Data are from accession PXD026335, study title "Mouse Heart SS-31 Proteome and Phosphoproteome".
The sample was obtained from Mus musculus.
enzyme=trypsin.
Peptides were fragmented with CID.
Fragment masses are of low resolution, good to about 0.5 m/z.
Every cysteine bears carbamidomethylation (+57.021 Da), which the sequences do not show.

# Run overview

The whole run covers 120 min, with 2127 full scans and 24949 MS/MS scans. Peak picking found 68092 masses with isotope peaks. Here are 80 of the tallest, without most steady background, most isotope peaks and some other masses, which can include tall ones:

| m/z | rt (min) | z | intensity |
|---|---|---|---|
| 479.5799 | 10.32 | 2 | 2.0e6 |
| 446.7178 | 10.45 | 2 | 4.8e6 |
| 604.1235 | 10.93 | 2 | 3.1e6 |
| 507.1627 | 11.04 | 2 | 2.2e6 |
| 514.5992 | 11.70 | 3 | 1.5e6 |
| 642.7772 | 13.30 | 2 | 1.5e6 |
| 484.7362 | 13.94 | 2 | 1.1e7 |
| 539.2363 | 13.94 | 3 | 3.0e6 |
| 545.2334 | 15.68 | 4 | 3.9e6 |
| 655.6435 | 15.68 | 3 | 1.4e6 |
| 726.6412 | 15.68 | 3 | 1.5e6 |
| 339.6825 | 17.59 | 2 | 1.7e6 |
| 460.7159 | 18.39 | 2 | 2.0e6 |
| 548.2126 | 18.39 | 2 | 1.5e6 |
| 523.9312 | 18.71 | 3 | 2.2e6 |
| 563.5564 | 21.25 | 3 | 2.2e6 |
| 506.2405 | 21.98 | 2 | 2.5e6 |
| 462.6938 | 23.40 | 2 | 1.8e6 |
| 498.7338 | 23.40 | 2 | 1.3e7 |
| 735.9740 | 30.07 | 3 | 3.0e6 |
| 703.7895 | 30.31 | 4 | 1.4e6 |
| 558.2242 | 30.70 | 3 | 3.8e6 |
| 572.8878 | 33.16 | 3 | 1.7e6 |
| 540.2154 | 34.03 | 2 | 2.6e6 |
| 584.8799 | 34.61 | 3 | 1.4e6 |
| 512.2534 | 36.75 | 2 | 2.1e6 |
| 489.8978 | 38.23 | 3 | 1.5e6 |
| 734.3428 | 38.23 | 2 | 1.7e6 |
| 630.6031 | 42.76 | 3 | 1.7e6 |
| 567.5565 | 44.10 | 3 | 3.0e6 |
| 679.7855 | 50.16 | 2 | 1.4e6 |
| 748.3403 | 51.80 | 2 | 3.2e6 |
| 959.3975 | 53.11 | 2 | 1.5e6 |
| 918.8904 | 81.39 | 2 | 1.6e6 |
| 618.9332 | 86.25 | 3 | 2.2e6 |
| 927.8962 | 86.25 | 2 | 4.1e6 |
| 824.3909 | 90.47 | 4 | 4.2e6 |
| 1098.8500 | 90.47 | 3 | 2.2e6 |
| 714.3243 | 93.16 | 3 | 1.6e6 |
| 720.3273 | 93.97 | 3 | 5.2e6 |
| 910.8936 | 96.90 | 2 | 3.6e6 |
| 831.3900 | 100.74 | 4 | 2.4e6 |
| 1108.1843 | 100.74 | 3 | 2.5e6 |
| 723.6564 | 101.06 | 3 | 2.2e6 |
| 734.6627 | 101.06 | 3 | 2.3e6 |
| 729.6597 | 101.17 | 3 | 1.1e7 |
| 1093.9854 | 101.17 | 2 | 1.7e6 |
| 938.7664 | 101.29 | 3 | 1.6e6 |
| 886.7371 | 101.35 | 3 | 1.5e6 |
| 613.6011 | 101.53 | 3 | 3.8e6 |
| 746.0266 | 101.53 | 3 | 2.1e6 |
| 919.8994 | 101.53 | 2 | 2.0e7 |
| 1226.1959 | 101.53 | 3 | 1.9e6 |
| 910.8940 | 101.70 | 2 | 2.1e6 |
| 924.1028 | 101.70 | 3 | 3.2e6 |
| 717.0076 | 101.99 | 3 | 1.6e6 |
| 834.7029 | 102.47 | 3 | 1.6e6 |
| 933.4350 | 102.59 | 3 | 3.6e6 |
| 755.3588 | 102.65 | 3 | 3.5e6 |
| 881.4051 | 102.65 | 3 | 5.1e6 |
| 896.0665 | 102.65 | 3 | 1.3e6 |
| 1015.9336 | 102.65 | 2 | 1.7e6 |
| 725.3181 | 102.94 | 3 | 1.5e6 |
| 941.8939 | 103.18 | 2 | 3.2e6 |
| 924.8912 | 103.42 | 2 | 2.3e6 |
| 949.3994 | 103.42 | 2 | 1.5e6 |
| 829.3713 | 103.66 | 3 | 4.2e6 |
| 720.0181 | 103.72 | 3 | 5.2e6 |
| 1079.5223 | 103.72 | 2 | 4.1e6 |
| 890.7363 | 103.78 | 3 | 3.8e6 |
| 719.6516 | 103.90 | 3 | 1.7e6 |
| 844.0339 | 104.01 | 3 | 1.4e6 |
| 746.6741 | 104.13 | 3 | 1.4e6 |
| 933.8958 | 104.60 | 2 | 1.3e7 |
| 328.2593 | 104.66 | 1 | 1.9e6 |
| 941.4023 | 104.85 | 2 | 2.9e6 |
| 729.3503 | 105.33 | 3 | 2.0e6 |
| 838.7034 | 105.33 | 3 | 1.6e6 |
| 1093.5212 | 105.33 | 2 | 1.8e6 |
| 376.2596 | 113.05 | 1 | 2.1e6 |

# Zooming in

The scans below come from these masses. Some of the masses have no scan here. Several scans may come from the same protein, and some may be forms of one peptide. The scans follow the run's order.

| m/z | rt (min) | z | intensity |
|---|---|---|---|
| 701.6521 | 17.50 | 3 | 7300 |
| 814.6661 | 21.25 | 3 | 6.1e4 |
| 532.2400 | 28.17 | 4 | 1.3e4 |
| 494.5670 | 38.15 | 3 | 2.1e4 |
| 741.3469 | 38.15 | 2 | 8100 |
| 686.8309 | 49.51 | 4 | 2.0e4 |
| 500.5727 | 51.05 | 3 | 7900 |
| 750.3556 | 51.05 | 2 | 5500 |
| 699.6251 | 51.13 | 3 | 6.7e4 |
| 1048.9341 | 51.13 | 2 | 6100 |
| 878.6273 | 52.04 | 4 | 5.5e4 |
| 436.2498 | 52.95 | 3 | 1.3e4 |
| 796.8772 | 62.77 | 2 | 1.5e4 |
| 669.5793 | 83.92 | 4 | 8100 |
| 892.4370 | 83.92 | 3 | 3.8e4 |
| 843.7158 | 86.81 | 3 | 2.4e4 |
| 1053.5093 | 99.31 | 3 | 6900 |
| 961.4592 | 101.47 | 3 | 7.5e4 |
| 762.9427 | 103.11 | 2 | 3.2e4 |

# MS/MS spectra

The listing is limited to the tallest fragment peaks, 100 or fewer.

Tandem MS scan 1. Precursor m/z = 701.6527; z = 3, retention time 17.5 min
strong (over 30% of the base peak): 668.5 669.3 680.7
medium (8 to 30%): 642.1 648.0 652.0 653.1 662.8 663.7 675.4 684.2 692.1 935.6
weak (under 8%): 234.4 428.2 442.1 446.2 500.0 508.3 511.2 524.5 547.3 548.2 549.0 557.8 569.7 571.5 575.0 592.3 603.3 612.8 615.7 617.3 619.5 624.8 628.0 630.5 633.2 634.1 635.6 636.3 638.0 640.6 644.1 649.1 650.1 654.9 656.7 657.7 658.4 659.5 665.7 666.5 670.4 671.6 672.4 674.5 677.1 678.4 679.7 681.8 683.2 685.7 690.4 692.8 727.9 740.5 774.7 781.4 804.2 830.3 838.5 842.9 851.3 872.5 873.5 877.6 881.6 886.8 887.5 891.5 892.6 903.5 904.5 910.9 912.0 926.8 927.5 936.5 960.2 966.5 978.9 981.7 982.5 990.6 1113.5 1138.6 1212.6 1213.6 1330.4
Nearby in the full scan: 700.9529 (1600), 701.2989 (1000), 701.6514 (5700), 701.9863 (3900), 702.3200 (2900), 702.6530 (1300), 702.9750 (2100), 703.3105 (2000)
What it could be:
1) ALSRS(ph)NEQM(ox)VSEKPSESK	strong, 85%
2) ALS(ph)RSNEQM(ox)VSEKPSESK	very weak, 15%
Assigned peaks, taking the likeliest candidate:
b4: 428.2
b9-H3PO4^2: 508.3
y5: 547.3
y5 13C: 548.2
b17^3: 653.1
y6-NH3: 658.4
parent-H3PO4^3: 669.3
y6: 675.4
b6-NH3: 692.1
b7-H3PO4: 740.5
b16-H3PO4^2: 886.8
y8: 891.5
y8 13C: 892.6
b16^2: 935.6
b8: 966.5

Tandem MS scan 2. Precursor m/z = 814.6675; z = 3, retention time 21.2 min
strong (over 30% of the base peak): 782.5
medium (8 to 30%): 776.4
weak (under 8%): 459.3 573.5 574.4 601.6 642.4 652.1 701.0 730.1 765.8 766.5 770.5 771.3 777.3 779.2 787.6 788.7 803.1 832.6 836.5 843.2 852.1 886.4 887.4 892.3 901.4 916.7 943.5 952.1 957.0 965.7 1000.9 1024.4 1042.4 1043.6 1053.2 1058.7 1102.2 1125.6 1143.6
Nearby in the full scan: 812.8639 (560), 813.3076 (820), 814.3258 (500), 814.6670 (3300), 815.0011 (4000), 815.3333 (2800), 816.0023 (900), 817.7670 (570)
What it could be:
1) (pyro)-QKSDAEEDGVTGS(ph)QDEEDSKPK	moderate, 75%
2) (pyro)-QKSDAEEDGVT(ph)GSQDEEDSKPK	very weak, 20%
Assigned peaks, taking the likeliest candidate:
y14-H3PO4^2: 730.1
y14^2: 779.2
parent-H3PO4^3: 782.5
b8: 886.4
b8 13C: 887.4
y17-H3PO4^2: 916.7
b10: 1042.4
b10 13C: 1043.6
y20-H3PO4^2: 1053.2
y20^2: 1102.2

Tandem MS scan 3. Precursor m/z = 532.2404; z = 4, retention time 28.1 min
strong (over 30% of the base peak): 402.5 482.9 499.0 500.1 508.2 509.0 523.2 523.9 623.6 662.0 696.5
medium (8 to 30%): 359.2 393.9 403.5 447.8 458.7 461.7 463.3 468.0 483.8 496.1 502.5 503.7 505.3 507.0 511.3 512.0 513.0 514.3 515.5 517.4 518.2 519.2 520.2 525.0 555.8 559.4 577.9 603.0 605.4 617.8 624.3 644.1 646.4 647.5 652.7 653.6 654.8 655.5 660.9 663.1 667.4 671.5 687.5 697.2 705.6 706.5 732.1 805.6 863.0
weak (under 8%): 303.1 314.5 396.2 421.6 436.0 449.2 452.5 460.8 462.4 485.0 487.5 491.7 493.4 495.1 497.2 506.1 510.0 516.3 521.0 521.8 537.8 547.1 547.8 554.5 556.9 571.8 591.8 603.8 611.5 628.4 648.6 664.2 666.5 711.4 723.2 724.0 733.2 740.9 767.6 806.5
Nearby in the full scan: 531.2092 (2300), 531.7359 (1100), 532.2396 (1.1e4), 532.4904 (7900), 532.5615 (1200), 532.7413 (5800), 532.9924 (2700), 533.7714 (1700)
What it could be:
1) (fo)-VMHTQCHSTPDSAEDVRK	moderate, 75%
Assigned peaks:
b3: 396.2
y3 or y11^3: 402.5
b8^2: 505.3
y9^2: 509.0
y4: 517.4
y4 13C: 518.2
b9^2: 555.8
y10^2: 559.4
y11^2: 603.0
y16^3: 623.6
y5: 646.4
y5 13C: 647.5
b11^2: 662.0
y12^2: 671.5
b12-H2O^2: 696.5
b12^2: 705.6
b14^2: 805.6
b15^2: 863.0

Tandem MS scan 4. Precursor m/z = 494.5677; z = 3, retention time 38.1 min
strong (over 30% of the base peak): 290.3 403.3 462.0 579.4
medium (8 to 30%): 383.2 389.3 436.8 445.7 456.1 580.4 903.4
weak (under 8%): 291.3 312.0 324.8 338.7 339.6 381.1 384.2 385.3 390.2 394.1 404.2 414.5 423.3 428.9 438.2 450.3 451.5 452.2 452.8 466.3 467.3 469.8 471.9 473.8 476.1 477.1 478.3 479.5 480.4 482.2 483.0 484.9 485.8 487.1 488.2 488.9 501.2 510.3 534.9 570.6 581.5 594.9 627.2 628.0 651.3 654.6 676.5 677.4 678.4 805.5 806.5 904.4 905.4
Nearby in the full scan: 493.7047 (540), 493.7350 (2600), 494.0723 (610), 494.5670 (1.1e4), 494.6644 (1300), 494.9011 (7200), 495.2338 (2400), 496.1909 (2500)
What it could be:
1) (pyro)-QERLS(ph)PEPVAHR	very strong, 99%
Assigned peaks:
b5-H3PO4^2 or y5^2: 290.3
b6-H3PO4^2: 338.7
y3: 383.2
y3 13C: 384.2
y7^2 or b7-H3PO4^2: 403.3
b11^3: 436.8
parent-H3PO4^3: 462.0
y5: 579.4
y5 13C: 580.4
b7: 903.4
b7 13C: 904.4

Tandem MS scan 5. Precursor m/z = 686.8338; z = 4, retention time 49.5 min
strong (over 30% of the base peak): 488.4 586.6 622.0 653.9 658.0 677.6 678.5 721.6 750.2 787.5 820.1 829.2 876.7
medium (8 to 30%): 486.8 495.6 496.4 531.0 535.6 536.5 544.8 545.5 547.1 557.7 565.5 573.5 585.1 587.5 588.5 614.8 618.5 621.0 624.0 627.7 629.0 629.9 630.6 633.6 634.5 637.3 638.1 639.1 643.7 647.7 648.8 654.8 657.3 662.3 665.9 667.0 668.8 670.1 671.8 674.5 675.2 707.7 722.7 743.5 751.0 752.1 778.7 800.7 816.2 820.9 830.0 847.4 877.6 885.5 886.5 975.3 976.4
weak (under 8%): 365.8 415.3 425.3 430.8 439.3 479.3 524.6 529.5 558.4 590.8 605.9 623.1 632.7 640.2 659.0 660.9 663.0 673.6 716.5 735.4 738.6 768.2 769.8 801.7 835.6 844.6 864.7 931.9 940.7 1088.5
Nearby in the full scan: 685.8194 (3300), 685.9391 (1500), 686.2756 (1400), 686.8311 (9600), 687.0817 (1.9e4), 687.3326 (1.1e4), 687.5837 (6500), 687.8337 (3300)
What it could be:
1) SHSS(ph)PASLQLGTGAGAAGGPAQQHAHLR	weak, 45%
2) S(ph)HSSPASLQLGTGAGAAGGPAQQHAHLR	very weak, 25%
3) SHS(ph)SPASLQLGTGAGAAGGPAQQHAHLR	very weak, 15%
4) SHSSPAS(ph)LQLGTGAGAAGGPAQQHAHLR	very weak, 10%
Assigned peaks, taking the likeliest candidate:
y3: 425.3
b9-H3PO4^2: 439.3
b9^2: 488.4
b10^2: 544.8
b11^2: 573.5
y11^2: 586.6
y12^2: 622.0
b12^2: 624.0
y15^2: 721.6
b17-H3PO4^2: 738.6
y16^2: 750.2
b17^2: 787.5
y17^2: 800.7
b18^2: 816.2
b26^3 or y18-H2O^2: 820.1
y18^2: 829.2
b8: 847.4
y19^2: 885.5
b9: 975.3
b10: 1088.5

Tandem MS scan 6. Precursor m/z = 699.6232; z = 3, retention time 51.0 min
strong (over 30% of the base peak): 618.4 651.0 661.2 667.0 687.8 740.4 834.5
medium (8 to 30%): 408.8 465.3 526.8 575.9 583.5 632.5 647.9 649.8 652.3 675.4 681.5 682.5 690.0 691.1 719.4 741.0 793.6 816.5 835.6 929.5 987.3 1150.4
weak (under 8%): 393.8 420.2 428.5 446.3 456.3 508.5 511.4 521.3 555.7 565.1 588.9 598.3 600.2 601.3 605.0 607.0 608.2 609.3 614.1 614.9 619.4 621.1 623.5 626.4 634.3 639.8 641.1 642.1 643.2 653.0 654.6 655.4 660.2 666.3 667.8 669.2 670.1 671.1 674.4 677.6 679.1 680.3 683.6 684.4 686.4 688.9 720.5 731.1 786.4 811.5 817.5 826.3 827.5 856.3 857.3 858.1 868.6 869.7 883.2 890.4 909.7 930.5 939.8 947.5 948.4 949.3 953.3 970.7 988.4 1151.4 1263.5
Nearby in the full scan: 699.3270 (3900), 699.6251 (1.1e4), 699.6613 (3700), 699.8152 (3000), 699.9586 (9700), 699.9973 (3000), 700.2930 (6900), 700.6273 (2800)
What it could be:
1) RGSGS(ph)SEDMYLDTPTSASR	weak, 40%
2) RGS(ph)GSSEDMYLDTPTSASR	very weak, 35%
3) RGSGSS(ph)EDMYLDTPTSASR	very weak, 20%
Assigned peaks, taking the likeliest candidate:
y4: 420.2
y9-H2O^2: 465.3
y5: 521.3
b10-H3PO4^2: 526.8
b10^2: 575.9
b11-H3PO4^2: 583.5
y6: 618.4
y6 13C: 619.4
b11^2: 632.5
parent-H3PO4^3: 667.0
b12^2: 690.0
y7: 719.4
y7 13C: 720.5
b13^2: 740.4
y8-H2O: 816.5
y8-H2O 13C: 817.5
y8: 834.5
y8 13C: 835.6
b8: 856.3
y9-H2O: 929.5
y9-H2O 13C: 930.5
y9: 947.5
b9: 987.3
b9 13C: 988.4
b10: 1150.4
b10 13C: 1151.4
b11: 1263.5

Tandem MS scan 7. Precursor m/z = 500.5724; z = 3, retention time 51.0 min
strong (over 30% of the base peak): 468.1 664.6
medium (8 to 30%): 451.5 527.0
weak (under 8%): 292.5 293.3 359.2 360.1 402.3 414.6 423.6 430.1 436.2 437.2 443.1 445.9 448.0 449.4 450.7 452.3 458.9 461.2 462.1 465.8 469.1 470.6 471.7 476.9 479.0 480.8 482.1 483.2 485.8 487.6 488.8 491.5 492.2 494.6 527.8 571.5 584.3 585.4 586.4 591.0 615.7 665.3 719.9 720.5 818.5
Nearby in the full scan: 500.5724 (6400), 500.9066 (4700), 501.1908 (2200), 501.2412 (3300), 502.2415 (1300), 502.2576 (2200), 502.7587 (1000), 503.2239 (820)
What it could be:
1) ATFKPGFS(ph)PQPSR	strong, 95%
Assigned peaks:
y3: 359.2
parent-H3PO4^3: 468.1
y9^2: 527.0
y10^2: 591.0
y11^2: 664.6

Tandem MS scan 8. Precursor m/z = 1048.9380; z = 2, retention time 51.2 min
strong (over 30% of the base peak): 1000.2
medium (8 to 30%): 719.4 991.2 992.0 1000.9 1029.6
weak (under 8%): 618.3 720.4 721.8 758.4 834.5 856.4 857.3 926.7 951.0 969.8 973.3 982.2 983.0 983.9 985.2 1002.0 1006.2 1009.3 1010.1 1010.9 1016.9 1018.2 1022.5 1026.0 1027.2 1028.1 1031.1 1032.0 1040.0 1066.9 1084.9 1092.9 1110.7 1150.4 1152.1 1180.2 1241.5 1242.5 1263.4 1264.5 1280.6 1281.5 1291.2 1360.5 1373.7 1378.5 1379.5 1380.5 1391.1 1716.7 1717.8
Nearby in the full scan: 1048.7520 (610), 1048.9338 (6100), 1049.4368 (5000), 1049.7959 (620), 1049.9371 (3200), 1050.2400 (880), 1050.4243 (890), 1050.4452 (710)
What it could be:
1) RGS(ph)GSSEDMYLDTPTSASR	weak, 50%
2) RGSGSS(ph)EDMYLDTPTSASR	very weak, 20%
3) RGSGS(ph)SEDMYLDTPTSASR	very weak, 20%
Assigned peaks, taking the likeliest candidate:
y7: 719.4
y7 13C: 720.4
b8-H3PO4: 758.4
b8: 856.4
b8 13C: 857.3
parent-H3PO4^2: 1000.2
parent-H2O^2: 1040.0
y11: 1241.5
y11 13C: 1242.5
b11: 1263.4
b11 13C: 1264.5
b12-H3PO4: 1280.6
b12-H3PO4 13C: 1281.5
b12: 1378.5
b12 13C: 1379.5

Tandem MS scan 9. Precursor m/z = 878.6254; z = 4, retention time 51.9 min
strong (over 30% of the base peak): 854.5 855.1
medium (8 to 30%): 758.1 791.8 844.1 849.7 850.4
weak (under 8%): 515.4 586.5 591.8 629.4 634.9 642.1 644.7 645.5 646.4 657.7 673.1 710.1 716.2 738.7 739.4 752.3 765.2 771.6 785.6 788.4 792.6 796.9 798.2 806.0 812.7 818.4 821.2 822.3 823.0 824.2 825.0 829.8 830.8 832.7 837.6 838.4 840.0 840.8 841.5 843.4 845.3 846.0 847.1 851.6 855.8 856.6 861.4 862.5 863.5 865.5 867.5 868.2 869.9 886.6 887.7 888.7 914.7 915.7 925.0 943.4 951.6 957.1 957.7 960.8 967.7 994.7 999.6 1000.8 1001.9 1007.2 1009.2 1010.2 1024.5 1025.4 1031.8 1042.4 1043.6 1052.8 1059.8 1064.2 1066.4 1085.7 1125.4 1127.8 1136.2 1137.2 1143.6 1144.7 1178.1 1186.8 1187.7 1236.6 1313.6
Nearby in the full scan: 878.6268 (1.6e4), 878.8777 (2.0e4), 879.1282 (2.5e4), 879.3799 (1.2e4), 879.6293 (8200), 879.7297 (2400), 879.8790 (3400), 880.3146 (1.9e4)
What it could be:
1) (pyro)-QKSDAEEDGVTGS(ph)QDEEDSKPKAEEDEILNR	moderate, 75%
2) (pyro)-QKSDAEEDGVT(ph)GSQDEEDSKPKAEEDEILNR	very weak, 20%
Assigned peaks, taking the likeliest candidate:
y20-H3PO4^3: 758.1
parent-H3PO4^4: 854.5
b10: 1042.4
b10 13C: 1043.6
y20-H3PO4^2: 1136.2

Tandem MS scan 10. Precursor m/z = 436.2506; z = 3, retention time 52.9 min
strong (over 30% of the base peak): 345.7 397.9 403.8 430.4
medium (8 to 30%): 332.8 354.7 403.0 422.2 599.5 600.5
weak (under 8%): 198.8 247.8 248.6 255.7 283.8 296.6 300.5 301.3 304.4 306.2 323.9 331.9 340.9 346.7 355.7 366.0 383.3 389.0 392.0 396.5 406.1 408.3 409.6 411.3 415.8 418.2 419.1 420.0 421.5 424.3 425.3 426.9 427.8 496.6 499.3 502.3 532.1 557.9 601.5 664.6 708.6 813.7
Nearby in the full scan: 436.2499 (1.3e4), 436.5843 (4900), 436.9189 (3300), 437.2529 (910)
What it could be:
1) RRT(ph)LTPLTLR	weak, 55%
2) RRTLT(ph)PLTLR	very weak, 35%
Assigned peaks, taking the likeliest candidate:
b3^2: 247.8
y5^2: 300.5
b4^2: 304.4
b5-H2O^2 or b9-H3PO4^3: 345.7
b5^2: 354.7
b6^2: 403.0
parent-H3PO4^3: 403.8
parent-H2O^3: 430.4
y5: 599.5
y5 13C: 600.5

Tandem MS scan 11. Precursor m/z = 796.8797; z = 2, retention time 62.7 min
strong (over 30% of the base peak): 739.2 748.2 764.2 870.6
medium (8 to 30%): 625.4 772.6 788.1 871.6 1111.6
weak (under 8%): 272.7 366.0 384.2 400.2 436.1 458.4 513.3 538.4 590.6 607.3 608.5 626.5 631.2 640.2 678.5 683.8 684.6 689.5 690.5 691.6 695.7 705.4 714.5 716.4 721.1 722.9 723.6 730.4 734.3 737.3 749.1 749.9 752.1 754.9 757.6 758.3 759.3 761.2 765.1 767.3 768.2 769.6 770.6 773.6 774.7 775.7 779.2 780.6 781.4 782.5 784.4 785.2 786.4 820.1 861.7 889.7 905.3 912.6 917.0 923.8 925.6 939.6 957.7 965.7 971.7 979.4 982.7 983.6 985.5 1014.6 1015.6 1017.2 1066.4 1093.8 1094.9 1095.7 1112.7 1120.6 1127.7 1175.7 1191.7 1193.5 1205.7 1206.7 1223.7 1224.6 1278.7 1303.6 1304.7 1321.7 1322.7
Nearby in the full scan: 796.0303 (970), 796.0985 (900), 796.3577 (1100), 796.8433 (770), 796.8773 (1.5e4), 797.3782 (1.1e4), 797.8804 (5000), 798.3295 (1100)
What it could be:
1) AGSVS(ph)PGSPPYLQPR	very strong, 98%
Assigned peaks:
y3: 400.2
b8-H3PO4: 625.4
b8-H3PO4 13C: 626.5
b8-H2O: 705.4
parent-H3PO4^2: 748.2
parent-H2O^2: 788.1
y7: 870.6
y7 13C: 871.6
y8: 957.7
y9: 1014.6
y9 13C: 1015.6
y10-H2O: 1093.8
y10: 1111.6
y10 13C: 1112.7
b13-H3PO4: 1223.7
b13-H3PO4 13C: 1224.6
y11: 1278.7
b13-H2O: 1303.6
b13-NH3: 1304.7

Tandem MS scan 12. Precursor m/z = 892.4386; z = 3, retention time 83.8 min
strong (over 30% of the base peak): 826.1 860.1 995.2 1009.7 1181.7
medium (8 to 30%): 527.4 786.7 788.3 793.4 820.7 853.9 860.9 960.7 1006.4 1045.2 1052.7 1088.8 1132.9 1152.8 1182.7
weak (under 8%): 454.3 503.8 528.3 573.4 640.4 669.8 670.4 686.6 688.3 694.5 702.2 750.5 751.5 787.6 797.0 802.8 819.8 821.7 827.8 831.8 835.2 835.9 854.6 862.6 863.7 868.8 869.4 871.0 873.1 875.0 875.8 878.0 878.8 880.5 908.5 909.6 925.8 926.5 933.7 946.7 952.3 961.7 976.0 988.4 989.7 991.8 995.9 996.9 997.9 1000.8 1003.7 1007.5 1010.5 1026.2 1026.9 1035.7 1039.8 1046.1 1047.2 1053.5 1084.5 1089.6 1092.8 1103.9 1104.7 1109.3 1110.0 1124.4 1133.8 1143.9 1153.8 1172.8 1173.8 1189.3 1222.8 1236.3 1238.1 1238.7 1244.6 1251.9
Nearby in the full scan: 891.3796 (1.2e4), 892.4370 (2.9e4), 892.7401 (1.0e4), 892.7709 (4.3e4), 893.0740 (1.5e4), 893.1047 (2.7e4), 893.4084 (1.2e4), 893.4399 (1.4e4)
What it could be:
1) SLLGESAPALHLNKGT(ph)PSQS(ph)PVVGR	strong, 95%
2) SLLGESAPALHLNKGT(ph)PS(ph)QSPVVGR	very weak, 5%
Assigned peaks, taking the likeliest candidate:
y5: 527.4
y5 13C: 528.3
b16-H3PO4^2: 786.7
y22^3: 788.3
y23^3: 826.1
parent-H3PO4^3: 860.1
y9-H3PO4: 908.5
y18-H3PO4^2 or y17^2: 960.7
y9: 1006.4
y9 13C: 1007.5
y18^2: 1009.7
y19^2: 1045.2
y20^2: 1088.8
y22-H3PO4^2: 1132.9
y21^2: 1152.8
y22^2: 1181.7

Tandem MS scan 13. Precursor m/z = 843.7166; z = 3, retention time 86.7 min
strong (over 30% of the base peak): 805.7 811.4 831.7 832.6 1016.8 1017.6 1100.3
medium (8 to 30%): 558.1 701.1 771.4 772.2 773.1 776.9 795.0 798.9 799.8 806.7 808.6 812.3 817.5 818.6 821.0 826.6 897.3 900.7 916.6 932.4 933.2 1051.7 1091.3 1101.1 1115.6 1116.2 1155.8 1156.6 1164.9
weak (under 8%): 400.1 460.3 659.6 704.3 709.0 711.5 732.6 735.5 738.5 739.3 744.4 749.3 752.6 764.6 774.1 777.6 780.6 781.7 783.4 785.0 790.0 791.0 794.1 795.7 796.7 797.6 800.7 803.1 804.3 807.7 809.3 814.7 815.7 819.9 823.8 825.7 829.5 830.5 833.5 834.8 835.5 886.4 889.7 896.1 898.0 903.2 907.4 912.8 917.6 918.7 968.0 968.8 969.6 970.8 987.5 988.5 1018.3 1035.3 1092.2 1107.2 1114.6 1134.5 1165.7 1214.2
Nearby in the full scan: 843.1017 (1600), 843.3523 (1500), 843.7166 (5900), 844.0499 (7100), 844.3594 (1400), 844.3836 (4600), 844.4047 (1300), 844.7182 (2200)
What it could be:
1) NSES(ph)PAAIHPCGNPTVIEDALEK	strong, 95%
Assigned peaks:
y4: 460.3
y10^2: 558.1
b13-H3PO4^2: 659.6
y14^2: 772.2
y21^3: 776.9
y22^3: 805.7
parent-H3PO4^3: 811.4
y7: 817.5
y7 13C: 818.6
y16^2: 897.3
y8: 916.6
y8 13C: 917.6
y17^2: 932.4
b9: 987.5
y19^2: 1016.8
y20-H2O^2: 1091.3
y20^2: 1100.3
y10: 1114.6
y21-H3PO4^2: 1115.6
y21-H2O^2: 1155.8
y21^2: 1164.9

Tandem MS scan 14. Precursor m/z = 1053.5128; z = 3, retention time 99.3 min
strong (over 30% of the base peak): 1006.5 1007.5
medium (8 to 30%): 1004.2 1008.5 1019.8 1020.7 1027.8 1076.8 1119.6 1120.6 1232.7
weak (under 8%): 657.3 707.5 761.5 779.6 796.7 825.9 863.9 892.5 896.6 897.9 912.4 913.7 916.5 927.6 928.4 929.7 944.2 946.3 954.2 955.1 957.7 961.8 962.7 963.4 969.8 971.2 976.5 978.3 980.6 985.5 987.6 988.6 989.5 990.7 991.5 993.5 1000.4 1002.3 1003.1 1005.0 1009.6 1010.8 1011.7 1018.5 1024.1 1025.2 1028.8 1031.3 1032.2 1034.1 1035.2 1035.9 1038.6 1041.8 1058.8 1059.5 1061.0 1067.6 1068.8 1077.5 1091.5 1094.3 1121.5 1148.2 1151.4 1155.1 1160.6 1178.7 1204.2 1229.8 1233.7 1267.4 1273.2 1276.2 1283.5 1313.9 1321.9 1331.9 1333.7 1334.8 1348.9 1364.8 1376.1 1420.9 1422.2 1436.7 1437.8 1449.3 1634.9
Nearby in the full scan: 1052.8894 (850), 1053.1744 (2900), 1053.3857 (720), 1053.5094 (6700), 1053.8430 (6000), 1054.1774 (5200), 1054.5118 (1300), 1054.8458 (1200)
What it could be:
1) SKAPGS(ph)PVSSLSADQASSSTLLPLNSGEFSR with an M+1 precursor	weak, 50%
2) S(ph)KAPGSPVSSLSADQASSSTLLPLNSGEFSR with an M+1 precursor	very weak, 15%
3) SKAPGSPVS(ph)SLSADQASSSTLLPLNSGEFSR with an M+1 precursor	very weak, 15%
4) SKAPGSPVSS(ph)LSADQASSSTLLPLNSGEFSR with an M+1 precursor	very weak, 5%
Assigned peaks, taking the likeliest candidate:
b21-H3PO4^2: 971.2
b10: 978.3
b11-H3PO4: 993.5
y9: 1006.5
y9 13C: 1007.5
b21^2: 1019.8
parent-H3PO4^3: 1020.7
b22-H3PO4^2: 1027.8
b22^2: 1076.8
b11: 1091.5
y10: 1119.6
y10 13C: 1120.6
y11: 1232.7
y11 13C: 1233.7
y12: 1333.7
y12 13C: 1334.8
b14: 1364.8

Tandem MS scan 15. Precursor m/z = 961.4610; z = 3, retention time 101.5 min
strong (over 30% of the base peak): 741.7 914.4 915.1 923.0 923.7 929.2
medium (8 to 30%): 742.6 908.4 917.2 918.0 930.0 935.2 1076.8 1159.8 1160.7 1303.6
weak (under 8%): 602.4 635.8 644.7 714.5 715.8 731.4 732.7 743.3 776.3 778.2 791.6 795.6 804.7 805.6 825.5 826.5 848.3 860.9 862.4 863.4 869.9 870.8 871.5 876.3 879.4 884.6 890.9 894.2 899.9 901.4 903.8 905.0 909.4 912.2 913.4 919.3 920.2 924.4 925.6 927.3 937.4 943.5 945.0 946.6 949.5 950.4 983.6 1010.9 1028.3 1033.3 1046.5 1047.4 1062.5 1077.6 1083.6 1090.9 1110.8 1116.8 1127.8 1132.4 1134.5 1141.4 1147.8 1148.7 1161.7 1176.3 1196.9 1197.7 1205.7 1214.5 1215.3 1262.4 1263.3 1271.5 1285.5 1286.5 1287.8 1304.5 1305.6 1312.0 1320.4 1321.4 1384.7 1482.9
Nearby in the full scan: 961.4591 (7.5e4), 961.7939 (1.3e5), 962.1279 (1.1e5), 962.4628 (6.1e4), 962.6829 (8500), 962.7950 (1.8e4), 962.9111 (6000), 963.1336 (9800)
What it could be:
1) DKDDQEWESTS(ph)PPKPTVFISGVIAR	moderate, 75%
2) DKDDQEWES(ph)TSPPKPTVFISGVIAR	very weak, 10%
3) DKDDQEWEST(ph)SPPKPTVFISGVIAR	very weak, 10%
Assigned peaks, taking the likeliest candidate:
y14^2: 741.7
b7: 917.2
y24^3: 923.0
parent-H3PO4^3: 929.2
b8: 1046.5
b8 13C: 1047.4
y19^2: 1076.8
y11: 1159.8
y11 13C: 1160.7
y12: 1287.8
b11-H3PO4: 1303.6
b11-H3PO4 13C: 1304.5

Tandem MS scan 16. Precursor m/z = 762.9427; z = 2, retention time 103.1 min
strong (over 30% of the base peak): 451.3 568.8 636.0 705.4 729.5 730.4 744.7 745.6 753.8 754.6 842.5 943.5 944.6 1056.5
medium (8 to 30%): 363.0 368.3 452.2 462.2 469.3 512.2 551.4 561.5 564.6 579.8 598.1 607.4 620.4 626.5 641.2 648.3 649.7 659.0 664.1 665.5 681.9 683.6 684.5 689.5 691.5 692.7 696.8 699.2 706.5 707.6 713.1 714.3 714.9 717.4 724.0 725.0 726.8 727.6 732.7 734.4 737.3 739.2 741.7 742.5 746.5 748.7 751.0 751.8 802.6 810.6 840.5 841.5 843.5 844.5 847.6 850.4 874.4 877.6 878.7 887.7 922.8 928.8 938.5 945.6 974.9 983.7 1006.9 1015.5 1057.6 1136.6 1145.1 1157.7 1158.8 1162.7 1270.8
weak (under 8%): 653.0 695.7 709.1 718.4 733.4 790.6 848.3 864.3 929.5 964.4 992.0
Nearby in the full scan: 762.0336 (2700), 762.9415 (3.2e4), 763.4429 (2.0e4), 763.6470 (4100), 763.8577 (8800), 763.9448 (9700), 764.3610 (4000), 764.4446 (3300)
What it could be:
1) (fo)-LILTLTHGSVVSTR	moderate, 80%
Assigned peaks:
b3: 368.3
b4-H2O: 451.3
b4-H2O 13C: 452.2
y4: 462.2
b4: 469.3
y5: 561.5
y12^2: 636.0
y6: 648.3
b6-H2O: 665.5
b6: 683.6
y7: 705.4
y7 13C: 706.5
parent-H2O^2: 753.8
y8: 842.5
y8 13C: 843.5
b8: 877.6
b8 13C: 878.7
y9: 943.5
y9 13C: 944.6
y10: 1056.5
y10 13C: 1057.6
y11: 1157.7
y11 13C: 1158.8
b11: 1162.7
y12: 1270.8

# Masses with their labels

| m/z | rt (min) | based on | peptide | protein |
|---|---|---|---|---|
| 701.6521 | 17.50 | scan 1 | ALSRS(ph)NEQM(ox)VSEKPSESK (site uncertain) | Cast |
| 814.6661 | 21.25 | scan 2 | (pyro)-QKSDAEEDGVTGS(ph)QDEEDSKPK (site uncertain) | Canx |
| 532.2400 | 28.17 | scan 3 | (fo)-VMHTQCHSTPDSAEDVRK (uncertain) | Ahsg, if the peptide is right |
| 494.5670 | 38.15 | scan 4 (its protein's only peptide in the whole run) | (pyro)-QERLS(ph)PEPVAHR | Snip1 (rests on one peptide) |
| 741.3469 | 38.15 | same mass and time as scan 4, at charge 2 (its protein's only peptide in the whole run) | (pyro)-QERLS(ph)PEPVAHR | Snip1 (rests on one peptide) |
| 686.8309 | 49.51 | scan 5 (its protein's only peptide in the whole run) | SHSS(ph)PASLQLGTGAGAAGGPAQQHAHLR (site uncertain) | Wwtr1 (rests on one peptide) |
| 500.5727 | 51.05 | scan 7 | ATFKPGFS(ph)PQPSR | Ppp1r3a |
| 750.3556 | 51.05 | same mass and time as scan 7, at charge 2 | ATFKPGFS(ph)PQPSR | Ppp1r3a |
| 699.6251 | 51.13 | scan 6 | RGSGS(ph)SEDMYLDTPTSASR (site uncertain) | Ppp1r3a |
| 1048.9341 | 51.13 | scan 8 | RGS(ph)GSSEDMYLDTPTSASR (site uncertain) | Ppp1r3a |
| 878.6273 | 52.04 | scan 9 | (pyro)-QKSDAEEDGVTGS(ph)QDEEDSKPKAEEDEILNR (site uncertain) | Canx |
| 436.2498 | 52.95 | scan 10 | RRT(ph)LTPLTLR (site uncertain) | Ank1 |
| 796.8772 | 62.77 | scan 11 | AGSVS(ph)PGSPPYLQPR | Tns2 |
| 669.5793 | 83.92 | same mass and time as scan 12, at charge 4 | SLLGESAPALHLNKGT(ph)PSQS(ph)PVVGR (site uncertain) | Agfg1 |
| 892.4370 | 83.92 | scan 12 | SLLGESAPALHLNKGT(ph)PSQS(ph)PVVGR (site uncertain) | Agfg1 |
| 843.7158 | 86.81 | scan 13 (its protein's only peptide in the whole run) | NSES(ph)PAAIHPCGNPTVIEDALEK | Lmod2 (rests on one peptide) |
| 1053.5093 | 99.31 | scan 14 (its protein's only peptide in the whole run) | SKAPGS(ph)PVSSLSADQASSSTLLPLNSGEFSR with an M+1 precursor (site uncertain) | Aspscr1 (rests on one peptide) |
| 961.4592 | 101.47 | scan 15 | DKDDQEWESTS(ph)PPKPTVFISGVIAR (site uncertain) | Dap |
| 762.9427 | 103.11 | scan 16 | (fo)-LILTLTHGSVVSTR (uncertain) | Fabp3, if the peptide is right |

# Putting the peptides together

- Scans 2 and 9: 2 peptides of Calnexin (Canx, P35564). These scans cover residues 551-581 of its 591 residues.
- Scans 6, 7 and 8: 2 peptides of Protein phosphatase 1 regulatory subunit 3A (Ppp1r3a, Q99MR9). These scans cover residues 33-64 of its 1089 residues.